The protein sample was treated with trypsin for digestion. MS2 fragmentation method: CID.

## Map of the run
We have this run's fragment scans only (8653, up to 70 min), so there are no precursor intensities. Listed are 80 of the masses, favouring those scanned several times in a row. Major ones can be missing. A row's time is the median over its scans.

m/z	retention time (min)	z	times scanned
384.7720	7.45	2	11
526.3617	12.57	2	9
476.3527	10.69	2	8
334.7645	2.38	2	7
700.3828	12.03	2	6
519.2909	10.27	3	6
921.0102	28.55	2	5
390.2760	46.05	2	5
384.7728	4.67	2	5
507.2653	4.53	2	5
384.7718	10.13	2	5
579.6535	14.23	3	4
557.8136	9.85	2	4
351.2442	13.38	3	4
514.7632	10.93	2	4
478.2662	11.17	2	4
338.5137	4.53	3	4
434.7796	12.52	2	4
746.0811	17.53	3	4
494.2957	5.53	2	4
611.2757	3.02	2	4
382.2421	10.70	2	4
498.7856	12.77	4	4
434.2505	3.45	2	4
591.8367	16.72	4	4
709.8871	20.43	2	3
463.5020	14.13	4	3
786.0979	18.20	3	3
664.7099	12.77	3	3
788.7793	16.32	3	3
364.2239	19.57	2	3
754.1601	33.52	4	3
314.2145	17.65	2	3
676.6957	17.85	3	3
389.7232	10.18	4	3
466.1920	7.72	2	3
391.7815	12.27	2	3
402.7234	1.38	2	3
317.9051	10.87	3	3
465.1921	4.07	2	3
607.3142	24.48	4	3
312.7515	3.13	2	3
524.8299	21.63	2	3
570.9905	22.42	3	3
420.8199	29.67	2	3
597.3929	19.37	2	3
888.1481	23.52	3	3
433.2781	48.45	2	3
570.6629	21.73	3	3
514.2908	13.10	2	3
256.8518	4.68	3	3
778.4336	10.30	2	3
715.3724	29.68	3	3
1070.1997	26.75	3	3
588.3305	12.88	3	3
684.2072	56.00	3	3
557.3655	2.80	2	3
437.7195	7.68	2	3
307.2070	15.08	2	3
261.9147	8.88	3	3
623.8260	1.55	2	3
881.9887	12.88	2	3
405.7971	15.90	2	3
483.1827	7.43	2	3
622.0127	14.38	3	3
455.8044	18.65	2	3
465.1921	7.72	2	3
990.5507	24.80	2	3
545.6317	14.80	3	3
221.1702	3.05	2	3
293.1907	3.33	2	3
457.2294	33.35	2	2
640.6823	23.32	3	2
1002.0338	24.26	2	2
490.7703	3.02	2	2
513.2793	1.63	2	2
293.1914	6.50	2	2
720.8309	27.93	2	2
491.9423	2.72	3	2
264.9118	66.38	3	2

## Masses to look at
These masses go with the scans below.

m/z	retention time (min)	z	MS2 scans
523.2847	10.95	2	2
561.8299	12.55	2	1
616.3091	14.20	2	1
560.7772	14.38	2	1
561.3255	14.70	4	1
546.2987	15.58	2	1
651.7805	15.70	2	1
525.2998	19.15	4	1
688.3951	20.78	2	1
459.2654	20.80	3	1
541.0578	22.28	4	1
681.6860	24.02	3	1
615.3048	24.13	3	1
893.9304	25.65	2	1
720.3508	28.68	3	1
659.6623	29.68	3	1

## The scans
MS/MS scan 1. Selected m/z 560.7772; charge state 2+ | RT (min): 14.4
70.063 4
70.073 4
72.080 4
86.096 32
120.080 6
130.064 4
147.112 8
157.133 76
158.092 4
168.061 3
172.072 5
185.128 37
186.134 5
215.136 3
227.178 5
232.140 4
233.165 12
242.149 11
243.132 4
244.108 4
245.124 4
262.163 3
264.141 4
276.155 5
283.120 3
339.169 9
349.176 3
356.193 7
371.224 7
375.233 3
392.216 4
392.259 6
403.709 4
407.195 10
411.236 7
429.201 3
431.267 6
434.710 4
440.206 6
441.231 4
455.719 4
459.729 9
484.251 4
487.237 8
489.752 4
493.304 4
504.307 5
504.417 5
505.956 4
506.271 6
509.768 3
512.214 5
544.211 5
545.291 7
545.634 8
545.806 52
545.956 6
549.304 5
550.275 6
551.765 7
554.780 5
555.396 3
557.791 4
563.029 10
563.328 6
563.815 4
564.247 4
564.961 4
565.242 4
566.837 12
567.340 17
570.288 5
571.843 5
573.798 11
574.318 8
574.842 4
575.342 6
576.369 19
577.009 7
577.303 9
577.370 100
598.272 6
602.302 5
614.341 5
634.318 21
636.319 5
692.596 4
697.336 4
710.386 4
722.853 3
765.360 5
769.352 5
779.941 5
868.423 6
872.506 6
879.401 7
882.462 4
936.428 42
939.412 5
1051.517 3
Possible identities:
#1 AIGNMGAVMEK (confidence 99%)
Explained peaks: imm(V) (72.080) | imm(L/I) (86.096) | y1 (147.112) | a2 (157.133) | b2 (185.128) | b3 (242.149) | y2 (276.155) | b4-NH3 (339.169) | b4 (356.193) | y3 (407.195) | y8 2+ (440.206) | b5 (487.237) | y4 (506.271) | precursor-H2O 2+ (551.765) | y5 (577.303) | b7-NH3 (598.272) | y6 (634.318) | b8-NH3 (697.336) | y7 (765.360) | y8 (879.401) | y9 (936.428)

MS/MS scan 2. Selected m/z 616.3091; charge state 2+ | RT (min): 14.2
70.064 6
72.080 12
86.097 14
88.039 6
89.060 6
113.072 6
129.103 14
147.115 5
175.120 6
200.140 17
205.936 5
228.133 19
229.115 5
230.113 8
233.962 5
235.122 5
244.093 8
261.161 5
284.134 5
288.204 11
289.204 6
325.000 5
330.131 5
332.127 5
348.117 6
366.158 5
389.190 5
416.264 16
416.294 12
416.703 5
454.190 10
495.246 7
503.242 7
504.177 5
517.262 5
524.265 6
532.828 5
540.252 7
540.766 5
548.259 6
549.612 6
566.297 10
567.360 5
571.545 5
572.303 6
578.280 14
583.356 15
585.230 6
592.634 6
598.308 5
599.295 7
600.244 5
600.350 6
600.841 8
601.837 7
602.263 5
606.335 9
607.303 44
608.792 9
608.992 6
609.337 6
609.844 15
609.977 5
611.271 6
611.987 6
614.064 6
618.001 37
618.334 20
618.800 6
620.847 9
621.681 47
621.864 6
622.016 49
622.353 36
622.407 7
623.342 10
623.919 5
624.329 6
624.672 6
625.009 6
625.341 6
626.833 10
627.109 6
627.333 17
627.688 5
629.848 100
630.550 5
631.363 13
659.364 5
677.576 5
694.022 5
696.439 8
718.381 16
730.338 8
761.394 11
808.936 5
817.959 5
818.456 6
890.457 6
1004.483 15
Possible identities:
#1 QVDQMDVQLR (confidence 98%)
Explained peaks: imm(V) (72.080) | imm(L/I) (86.097) | imm(D) (88.039) | y1 (175.120) | a2 (200.140) | b2 (228.133) | y2 (288.204) | y3 (416.264) | b4-NH3 (454.190) | b5-NH3 (585.230) | b5 (602.263) | precursor-H2O 2+ (607.303) | y6 (761.394) | y8 (1004.483)

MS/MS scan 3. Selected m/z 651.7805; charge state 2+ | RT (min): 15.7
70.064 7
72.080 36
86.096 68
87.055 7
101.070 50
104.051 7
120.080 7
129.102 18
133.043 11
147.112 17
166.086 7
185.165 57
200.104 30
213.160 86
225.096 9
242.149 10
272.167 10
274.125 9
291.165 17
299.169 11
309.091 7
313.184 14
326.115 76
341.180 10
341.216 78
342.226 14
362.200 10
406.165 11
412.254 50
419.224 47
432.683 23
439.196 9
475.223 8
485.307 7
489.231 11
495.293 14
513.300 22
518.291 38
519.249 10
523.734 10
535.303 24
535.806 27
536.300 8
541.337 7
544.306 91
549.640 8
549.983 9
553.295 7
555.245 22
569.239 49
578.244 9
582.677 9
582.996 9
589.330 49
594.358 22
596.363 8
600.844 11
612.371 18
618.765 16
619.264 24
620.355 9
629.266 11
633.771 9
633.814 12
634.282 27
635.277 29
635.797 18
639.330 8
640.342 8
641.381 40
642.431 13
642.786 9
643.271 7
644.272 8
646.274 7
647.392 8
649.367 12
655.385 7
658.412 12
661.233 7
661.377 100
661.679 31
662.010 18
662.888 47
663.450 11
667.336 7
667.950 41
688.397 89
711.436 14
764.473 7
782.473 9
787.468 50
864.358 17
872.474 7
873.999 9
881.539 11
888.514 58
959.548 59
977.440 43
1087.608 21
Possible identities:
#1 MHHIGC[+57.0215]QLC[+57.0215]F (confidence 60%)
Explained peaks: imm(L/I) (86.096) | imm(Q) (101.070) | imm(M) (104.051) | imm(F) (120.080) | imm(C(cam)) (133.043) | y1 (166.086) | y2 (326.115) | b3 (406.165) | b7 2+ (432.683) | y3 (439.196) | b4 (519.249) | b9 2+ (569.239) | precursor-NH3 2+ (643.271) | b7 (864.358) | b8 (977.440)

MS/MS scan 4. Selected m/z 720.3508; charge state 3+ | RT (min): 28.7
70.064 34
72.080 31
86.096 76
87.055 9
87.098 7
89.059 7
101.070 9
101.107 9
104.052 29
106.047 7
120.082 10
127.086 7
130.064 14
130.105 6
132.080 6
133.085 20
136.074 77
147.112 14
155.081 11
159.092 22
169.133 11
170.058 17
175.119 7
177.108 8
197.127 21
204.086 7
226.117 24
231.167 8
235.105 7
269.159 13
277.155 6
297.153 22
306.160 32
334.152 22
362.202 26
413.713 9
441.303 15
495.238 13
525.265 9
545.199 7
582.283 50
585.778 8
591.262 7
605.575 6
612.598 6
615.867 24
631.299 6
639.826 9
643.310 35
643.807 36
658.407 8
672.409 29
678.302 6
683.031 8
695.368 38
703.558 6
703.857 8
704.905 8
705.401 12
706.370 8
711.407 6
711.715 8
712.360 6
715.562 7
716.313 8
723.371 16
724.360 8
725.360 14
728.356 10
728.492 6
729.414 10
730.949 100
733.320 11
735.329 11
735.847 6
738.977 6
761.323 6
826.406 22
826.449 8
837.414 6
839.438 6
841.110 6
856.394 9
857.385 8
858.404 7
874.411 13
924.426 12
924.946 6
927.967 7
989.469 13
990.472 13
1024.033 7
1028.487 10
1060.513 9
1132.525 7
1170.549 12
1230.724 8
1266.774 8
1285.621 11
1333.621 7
Possible identities:
#1 WFYTYLPGAAYMLGYSQK (confidence 99%)
Explained peaks: imm(P) (70.064) | imm(L/I) (86.096) | imm(L/I) iso1 (87.098) | imm(Q) (101.070) | imm(K) (101.107) | imm(M) (104.052) | imm(F) (120.082) | int PG-CO (127.086) | imm(Y) (136.074) | y1 (147.112) | int PG (155.081) | imm(W) (159.092) | int PGA (226.117) | int AY (235.105) | int YL (277.155) | int PGAA (297.153) | a2 (306.160) | b2 (334.152) | y3 (362.202) | y7 2+ (413.713) | y8 2+ (495.238) | y4 (525.265) | y5 (582.283) | y11-H2O 2+ (585.778) | y12 2+ (643.310) | y12 2+ iso1 (643.807) | y6 (695.368) | b5 (761.323) | y7 (826.406) | b6-H2O (856.394) | b6 (874.411) | y8 (989.469) | y8 iso1 (990.472) | b8 (1028.487) | y9 (1060.513) | b10 (1170.549) | y12 (1285.621) | b11 (1333.621)

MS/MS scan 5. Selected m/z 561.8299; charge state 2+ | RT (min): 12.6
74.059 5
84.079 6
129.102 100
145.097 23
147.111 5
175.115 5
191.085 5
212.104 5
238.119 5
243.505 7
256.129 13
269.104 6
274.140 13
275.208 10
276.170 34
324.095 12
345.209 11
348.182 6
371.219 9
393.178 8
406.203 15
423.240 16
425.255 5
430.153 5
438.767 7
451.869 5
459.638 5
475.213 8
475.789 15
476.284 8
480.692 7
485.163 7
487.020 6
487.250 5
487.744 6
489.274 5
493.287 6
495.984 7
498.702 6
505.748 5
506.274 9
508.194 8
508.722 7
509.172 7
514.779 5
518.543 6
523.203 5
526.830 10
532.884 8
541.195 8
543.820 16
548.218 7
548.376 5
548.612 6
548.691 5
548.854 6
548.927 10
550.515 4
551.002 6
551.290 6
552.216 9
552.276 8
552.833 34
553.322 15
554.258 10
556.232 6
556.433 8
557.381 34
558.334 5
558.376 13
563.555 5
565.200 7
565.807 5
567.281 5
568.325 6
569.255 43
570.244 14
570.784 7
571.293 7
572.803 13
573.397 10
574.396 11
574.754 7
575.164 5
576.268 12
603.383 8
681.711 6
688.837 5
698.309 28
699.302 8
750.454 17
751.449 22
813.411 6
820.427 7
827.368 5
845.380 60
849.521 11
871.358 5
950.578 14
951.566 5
Possible identities:
#1 ATTVFNTLKK (confidence 99%)
Explained peaks: imm(T) (74.059) | y1-H2O (129.102) | a2 (145.097) | y1 (147.111) | b3-H2O (256.129) | b3 (274.140) | y2 (275.208) | y8 2+ (475.789) | precursor-NH3 2+ (553.322) | y5 (603.383) | y6 (750.454) | y7 (849.521) | y8 (950.578)

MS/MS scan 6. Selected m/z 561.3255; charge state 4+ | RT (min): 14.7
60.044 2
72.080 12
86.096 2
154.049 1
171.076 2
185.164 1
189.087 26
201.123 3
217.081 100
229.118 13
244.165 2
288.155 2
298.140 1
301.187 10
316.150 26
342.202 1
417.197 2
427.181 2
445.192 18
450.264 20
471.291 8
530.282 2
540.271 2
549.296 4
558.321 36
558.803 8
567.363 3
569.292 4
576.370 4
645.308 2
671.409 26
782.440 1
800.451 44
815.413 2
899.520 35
Possible identities:
#1 IDLILTLDTQTRGKPYIGPK (confidence 25%)
#2 SEEVDKNGKPLLFLSVPQIK isolated at M+1 (confidence 15%)
#3 SEEVDKN[+0.9840]GKPLLFLSVPQIK (confidence 10%)
Explained peaks under the best match: imm(L/I) (86.096) | a2 (201.123) | b2 (229.118) | y2 (244.165) | y3 (301.187) | b3 (342.202)

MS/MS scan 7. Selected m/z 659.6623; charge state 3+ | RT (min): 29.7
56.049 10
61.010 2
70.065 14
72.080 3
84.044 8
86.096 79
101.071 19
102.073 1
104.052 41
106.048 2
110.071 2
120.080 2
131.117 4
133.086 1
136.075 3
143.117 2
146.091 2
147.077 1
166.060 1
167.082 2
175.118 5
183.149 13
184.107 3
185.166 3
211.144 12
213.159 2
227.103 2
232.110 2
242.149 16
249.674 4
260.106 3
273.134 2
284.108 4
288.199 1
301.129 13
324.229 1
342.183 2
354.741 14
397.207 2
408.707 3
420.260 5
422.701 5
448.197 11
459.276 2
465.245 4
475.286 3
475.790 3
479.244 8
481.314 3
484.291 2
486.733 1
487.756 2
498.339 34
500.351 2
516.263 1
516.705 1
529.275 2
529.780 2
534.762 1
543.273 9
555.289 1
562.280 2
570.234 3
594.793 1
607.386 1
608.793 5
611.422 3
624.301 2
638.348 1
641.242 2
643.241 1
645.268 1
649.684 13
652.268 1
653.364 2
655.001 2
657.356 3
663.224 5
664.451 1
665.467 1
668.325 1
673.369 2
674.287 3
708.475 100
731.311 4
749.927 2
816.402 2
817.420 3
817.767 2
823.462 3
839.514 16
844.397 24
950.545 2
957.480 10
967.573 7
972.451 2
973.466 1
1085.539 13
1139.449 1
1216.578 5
Possible identities: not identified

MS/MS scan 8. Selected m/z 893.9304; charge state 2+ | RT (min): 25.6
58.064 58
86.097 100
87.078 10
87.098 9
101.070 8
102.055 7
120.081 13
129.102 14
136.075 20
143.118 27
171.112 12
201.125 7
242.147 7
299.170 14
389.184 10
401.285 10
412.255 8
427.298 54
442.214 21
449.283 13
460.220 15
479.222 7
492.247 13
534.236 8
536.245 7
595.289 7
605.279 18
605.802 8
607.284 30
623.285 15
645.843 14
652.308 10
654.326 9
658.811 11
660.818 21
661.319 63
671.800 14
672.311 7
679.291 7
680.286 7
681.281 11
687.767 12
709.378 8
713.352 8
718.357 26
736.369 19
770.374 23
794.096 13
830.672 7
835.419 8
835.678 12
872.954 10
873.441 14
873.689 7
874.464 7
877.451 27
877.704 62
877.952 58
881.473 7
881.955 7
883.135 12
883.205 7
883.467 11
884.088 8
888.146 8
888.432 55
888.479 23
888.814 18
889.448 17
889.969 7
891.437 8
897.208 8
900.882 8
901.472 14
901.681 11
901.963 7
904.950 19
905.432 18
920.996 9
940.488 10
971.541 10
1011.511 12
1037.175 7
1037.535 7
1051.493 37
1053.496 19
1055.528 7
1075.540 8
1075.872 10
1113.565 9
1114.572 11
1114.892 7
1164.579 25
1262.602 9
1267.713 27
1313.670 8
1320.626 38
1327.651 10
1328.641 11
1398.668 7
Possible identities:
#1 SIGMAYIYPCPVDVMK (confidence 90%)
Explained peaks: imm(L/I) (86.097) | imm(L/I) iso1 (87.098) | y1-H2O (129.102) | imm(Y) (136.075) | b2 (201.125) | b4 (389.184) | b5-H2O (442.214) | b5 (460.220) | y4 (492.247) | a6 (595.289) | b6-H2O (605.279) | b6 (623.285) | b7-H2O (718.357) | b7 (736.369) | y8 (888.432) | y9 (1051.493) | y10 (1164.579) | y11 (1327.651) | y12 (1398.668)

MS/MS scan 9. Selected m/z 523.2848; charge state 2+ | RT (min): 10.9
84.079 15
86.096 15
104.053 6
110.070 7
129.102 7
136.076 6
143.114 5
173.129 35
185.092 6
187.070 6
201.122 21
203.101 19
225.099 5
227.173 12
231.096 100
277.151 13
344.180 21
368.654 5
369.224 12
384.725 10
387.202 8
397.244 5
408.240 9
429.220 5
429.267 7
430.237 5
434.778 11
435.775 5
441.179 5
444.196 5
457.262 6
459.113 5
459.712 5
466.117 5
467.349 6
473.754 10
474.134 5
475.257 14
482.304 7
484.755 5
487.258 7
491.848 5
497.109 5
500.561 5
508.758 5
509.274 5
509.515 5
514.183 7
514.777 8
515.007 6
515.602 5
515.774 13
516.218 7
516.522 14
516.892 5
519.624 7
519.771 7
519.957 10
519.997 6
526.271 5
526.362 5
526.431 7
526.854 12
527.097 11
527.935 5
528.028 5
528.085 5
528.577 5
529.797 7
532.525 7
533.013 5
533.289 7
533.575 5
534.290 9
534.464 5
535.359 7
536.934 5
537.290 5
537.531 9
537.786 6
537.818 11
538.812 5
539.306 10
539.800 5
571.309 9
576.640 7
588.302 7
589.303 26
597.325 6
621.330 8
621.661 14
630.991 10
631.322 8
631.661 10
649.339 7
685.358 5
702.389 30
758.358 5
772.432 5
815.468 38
Possible identities:
#1 TELLNSNVR (confidence 90%)
Explained peaks: imm(L/I) (86.096) | a2 (203.101) | b2 (231.096) | b3 (344.180) | y7 2+ (408.240) | a4 (429.267) | b4 (457.262) | y4 (475.257) | precursor-NH3 2+ (514.777) | b5 (571.309) | y5 (589.303) | y6-NH3 (685.358) | y6 (702.389) | y7 (815.468)

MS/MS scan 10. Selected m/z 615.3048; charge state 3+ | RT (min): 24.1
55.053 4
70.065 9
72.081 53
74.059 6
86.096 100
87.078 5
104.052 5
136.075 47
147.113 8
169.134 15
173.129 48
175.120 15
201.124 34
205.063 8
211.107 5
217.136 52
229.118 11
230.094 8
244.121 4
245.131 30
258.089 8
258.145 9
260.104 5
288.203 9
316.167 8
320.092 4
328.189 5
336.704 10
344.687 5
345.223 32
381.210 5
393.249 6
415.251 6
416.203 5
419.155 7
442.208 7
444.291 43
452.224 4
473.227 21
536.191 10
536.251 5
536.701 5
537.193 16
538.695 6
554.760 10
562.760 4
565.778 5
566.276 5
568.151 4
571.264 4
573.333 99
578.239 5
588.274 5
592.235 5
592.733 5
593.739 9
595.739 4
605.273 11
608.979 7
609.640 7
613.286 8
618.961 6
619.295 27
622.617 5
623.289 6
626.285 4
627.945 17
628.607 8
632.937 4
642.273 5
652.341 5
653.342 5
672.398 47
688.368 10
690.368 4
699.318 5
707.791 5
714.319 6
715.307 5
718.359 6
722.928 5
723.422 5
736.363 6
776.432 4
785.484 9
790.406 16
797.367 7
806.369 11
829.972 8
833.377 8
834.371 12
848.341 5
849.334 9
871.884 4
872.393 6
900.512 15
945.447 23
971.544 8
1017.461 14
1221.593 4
Compared with scan 8, this peptide measures about 57.05 Da heavier. Recurring here: that scan's b2, b6 and b7.
Possible identities:
#1 SIGMAYIYPC[+57.0215]PVDVMK (confidence 90%)
Explained peaks: imm(P) (70.065) | imm(V) (72.081) | y1 2+ (74.059) | imm(L/I) (86.096) | imm(M) (104.052) | imm(Y) (136.075) | y1 (147.113) | a2 (173.129) | b2 (201.124) | b3 (258.145) | int GMA (260.104) | y6 2+ (344.687) | b5-H2O (442.208) | y8 2+ (473.227) | y9 2+ (554.760) | b6-H2O (605.273) | b6 (623.289) | y6 (688.368) | b7-H2O (718.359) | b7 (736.363) | y8 (945.447) | y10 (1221.593)

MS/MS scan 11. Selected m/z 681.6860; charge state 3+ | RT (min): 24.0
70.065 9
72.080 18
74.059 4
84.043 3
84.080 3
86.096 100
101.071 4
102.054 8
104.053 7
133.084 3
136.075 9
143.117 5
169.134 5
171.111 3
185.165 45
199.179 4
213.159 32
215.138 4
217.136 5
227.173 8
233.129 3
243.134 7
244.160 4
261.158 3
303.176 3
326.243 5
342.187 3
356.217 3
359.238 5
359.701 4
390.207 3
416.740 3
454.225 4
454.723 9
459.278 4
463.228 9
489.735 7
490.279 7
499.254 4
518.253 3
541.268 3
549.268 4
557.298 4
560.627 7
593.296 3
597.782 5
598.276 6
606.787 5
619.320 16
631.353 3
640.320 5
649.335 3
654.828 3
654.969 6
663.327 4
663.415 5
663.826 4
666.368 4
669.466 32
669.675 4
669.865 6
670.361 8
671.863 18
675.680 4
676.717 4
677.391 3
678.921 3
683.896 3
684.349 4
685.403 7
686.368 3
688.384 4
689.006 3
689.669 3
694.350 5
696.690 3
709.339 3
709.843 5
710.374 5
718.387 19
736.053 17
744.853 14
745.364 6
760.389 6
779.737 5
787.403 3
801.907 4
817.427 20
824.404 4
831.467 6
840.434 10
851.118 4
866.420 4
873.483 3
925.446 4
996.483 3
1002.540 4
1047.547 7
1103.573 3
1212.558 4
Possible identities:
#1 VRGYYANTATDIVEMALR (confidence 99%)
Explained peaks: imm(V) (72.080) | imm(T) (74.059) | imm(E-H2O) (84.043) | imm(L/I) (86.096) | imm(E) (102.054) | imm(M) (104.053) | imm(Y) (136.075) | y3 (359.238) | y6 2+ (359.701) | b8-H2O 2+ (454.225) | b8 2+ (463.228) | b9-H2O 2+ (489.735) | y4 (490.279) | b10 2+ (549.268) | b11-H2O 2+ (597.782) | b11-NH3 2+ (598.276) | b11 2+ (606.787) | y5 (619.320) | b12 2+ (663.327) | b12 2+ iso1 (663.826) | precursor-H2O 3+ (675.680) | y13-NH3 2+ (694.350) | y6 (718.387) | b7 (824.404) | y7 (831.467) | b8 (925.446) | b9 (996.483) | y9 (1047.547) | b11 (1212.558)

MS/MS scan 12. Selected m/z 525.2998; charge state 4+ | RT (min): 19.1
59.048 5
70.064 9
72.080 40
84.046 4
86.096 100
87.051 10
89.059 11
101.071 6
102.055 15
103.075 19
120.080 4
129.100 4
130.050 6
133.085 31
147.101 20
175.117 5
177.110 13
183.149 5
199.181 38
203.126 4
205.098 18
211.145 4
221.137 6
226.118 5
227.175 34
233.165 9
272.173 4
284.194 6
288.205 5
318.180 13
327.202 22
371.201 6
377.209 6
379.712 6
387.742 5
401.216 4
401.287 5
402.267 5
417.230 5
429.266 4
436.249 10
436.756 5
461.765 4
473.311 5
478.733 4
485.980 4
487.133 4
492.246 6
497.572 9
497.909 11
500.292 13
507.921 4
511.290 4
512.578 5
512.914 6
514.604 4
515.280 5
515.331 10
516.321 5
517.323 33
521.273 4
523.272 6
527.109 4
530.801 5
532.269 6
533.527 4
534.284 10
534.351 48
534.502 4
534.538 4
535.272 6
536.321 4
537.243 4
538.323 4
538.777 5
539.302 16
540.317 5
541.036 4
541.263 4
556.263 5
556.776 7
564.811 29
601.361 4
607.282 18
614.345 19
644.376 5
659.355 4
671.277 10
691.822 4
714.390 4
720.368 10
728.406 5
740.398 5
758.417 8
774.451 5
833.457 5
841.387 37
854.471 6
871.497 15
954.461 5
Possible identities:
#1 PIKHQGLPQEVLNENLLR (confidence 99%)
Explained peaks: imm(P) (70.064) | imm(V) (72.080) | imm(E-H2O) (84.046) | imm(L/I) (86.096) | imm(Q) (101.071) | imm(E) (102.055) | y1 (175.117) | a2 (183.149) | b2 (211.145) | y2 (288.205) | int VLN (327.202) | y6-NH3 2+ (371.201) | y6 2+ (379.712) | b7 2+ (387.742) | y3 (401.287) | y7 2+ (436.249) | b9 2+ (500.292) | y4 (515.331) | b10 2+ (564.811) | b11 2+ (614.345) | y5 (644.376) | y6-H2O (740.398) | y6 (758.417) | b7 (774.451) | y7-NH3 (854.471) | y7 (871.497)

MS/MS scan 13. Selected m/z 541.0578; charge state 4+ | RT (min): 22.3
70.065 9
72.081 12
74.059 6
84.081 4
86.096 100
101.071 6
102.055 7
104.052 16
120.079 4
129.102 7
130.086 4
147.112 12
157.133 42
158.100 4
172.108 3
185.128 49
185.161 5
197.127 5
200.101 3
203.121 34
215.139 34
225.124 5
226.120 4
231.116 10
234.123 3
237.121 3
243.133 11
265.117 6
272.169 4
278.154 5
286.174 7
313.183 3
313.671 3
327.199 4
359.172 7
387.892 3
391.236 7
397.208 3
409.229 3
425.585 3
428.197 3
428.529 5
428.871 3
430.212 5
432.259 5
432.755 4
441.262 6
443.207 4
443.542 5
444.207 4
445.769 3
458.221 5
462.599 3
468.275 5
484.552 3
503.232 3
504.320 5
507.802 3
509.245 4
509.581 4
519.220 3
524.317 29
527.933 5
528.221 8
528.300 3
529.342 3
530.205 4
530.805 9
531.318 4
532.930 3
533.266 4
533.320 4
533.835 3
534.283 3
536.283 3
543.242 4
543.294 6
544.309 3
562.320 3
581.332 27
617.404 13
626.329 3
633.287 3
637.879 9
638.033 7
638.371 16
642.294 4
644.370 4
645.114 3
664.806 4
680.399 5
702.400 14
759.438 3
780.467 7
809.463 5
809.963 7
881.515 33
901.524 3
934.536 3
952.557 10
Possible identities:
#1 MVQAITLEIFLNHKIHPR isolated at M+1 (confidence 99%)
Explained peaks: imm(P) (70.065) | imm(V) (72.081) | imm(T) (74.059) | imm(K-NH3) (84.081) | imm(L/I) (86.096) | imm(Q) (101.071) | imm(E) (102.055) | imm(M) (104.052) | imm(F) (120.079) | a2 (203.121) | b2 (231.116) | y2 (272.169) | int AIT (286.174) | b3 (359.172) | y9 3+ (387.892) | y3 (409.229) | y10 3+ (425.585) | b4 (430.212) | y8 2+ (507.802) | b5 (543.294) | y9 2+ (581.332) | b6-H2O (626.329) | y10 2+ (637.879) | y11 2+ (702.400) | y13 2+ (809.463) | y13 2+ iso1 (809.963) | y7 (901.524)

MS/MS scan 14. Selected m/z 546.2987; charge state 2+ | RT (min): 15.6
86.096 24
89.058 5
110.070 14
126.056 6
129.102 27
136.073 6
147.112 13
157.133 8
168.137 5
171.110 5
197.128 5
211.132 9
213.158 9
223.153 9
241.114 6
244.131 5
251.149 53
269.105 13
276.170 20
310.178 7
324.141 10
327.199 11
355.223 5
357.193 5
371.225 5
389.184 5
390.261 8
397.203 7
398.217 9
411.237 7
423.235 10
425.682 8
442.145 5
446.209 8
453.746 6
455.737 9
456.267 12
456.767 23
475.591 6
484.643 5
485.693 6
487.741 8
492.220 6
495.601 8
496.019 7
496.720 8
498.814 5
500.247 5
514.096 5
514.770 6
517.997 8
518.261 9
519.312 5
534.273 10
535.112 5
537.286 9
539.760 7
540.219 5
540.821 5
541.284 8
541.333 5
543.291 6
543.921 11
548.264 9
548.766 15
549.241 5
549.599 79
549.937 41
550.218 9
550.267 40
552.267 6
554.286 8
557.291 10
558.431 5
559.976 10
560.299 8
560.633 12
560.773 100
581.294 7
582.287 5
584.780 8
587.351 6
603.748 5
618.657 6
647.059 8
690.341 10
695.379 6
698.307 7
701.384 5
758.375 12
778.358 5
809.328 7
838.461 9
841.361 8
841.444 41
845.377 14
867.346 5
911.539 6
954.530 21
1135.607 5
Possible identities:
#1 HLFLPSSYK (confidence 99%)
Explained peaks: imm(L/I) (86.096) | imm(H) (110.070) | y1-H2O (129.102) | imm(Y) (136.073) | y1 (147.112) | a2 (223.153) | b2 (251.149) | y2 (310.178) | y3 (397.203) | b3 (398.217) | precursor-H2O 2+ (537.286) | y5 (581.294) | b6 (695.379) | y7 (841.444) | y8 (954.530)

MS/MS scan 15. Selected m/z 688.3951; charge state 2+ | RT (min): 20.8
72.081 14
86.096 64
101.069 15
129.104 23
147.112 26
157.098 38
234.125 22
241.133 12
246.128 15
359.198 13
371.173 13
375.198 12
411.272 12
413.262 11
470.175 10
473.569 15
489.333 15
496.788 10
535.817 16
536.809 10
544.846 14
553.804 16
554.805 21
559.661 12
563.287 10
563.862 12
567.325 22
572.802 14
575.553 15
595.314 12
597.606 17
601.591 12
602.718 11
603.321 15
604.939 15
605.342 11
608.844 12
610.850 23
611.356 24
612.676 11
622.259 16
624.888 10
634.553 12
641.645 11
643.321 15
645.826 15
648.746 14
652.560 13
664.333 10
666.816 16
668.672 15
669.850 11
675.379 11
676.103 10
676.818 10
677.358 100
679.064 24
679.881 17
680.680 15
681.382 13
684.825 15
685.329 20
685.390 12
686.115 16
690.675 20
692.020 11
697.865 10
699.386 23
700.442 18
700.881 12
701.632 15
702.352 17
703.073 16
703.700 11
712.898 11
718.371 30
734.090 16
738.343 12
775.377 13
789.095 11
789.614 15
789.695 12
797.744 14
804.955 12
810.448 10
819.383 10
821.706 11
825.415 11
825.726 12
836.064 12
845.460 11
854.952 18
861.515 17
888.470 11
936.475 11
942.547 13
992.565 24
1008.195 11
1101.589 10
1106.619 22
Possible identities:
#1 GVLNMMQITIKK (confidence 99%)
Explained peaks: imm(V) (72.081) | imm(L/I) (86.096) | a2 (129.104) | y1 (147.112) | b2 (157.098) | y4 (489.333) | y8 2+ (496.788) | y9 2+ (553.804) | precursor-NH3 2+ (679.881) | y7 (861.515) | y8 (992.565) | b10 (1101.589) | y9 (1106.619)

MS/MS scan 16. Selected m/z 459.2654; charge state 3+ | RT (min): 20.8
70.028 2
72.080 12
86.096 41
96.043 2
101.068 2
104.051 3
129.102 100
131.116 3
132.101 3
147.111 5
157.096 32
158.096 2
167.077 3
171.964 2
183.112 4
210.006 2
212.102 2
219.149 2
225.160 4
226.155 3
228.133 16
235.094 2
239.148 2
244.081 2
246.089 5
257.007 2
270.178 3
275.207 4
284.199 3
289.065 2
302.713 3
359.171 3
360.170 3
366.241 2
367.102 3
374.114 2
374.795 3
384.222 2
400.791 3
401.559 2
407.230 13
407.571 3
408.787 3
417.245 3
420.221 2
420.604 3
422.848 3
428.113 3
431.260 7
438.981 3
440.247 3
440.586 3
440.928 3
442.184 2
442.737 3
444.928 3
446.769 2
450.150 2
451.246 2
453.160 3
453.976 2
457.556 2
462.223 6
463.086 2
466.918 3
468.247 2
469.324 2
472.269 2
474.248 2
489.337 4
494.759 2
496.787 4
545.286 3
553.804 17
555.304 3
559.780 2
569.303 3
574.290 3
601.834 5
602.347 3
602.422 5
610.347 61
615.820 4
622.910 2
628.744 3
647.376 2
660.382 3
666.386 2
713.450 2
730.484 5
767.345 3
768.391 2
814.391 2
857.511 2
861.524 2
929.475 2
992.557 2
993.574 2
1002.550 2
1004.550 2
Same neutral mass as scan 15, at another charge and at about the same time. Recurring here: that scan's b2, y1, y4, y7, y8, y8 2+ and y9 2+.
Possible identities:
#1 GVLNMMQITIKK (confidence 99%)
Explained peaks: imm(V) (72.080) | imm(L/I) (86.096) | imm(M) (104.051) | a2 (129.102) | y1 (147.111) | b2 (157.096) | int LN (228.133) | int NM (246.089) | b3 (270.178) | y2 (275.207) | int LNM (359.171) | b4 (384.222) | y10 3+ (407.230) | y7 2+ (431.260) | y4 (489.337) | y8 2+ (496.787) | y9-NH3 2+ (545.286) | y9 2+ (553.804) | y10-NH3 2+ (601.834) | y5 (602.422) | y10 2+ (610.347) | y6-NH3 (713.450) | y6 (730.484) | y7 (861.524) | y8 (992.557)

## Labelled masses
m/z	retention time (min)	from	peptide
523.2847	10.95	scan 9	TELLNSNVR
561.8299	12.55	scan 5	ATTVFNTLKK
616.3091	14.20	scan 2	QVDQMDVQLR
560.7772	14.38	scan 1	AIGNMGAVMEK
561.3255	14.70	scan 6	IDLILTLDTQTRGKPYIGPK (only a guess)
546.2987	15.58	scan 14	HLFLPSSYK
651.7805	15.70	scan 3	MHHIGC[+57.0215]QLC[+57.0215]F (uncertain)
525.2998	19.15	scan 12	PIKHQGLPQEVLNENLLR
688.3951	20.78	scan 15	GVLNMMQITIKK
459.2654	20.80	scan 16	GVLNMMQITIKK
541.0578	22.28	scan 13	MVQAITLEIFLNHKIHPR isolated at M+1
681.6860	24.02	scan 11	VRGYYANTATDIVEMALR
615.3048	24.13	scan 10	SIGMAYIYPC[+57.0215]PVDVMK
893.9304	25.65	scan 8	SIGMAYIYPCPVDVMK
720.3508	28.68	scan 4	WFYTYLPGAAYMLGYSQK
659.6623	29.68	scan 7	unassigned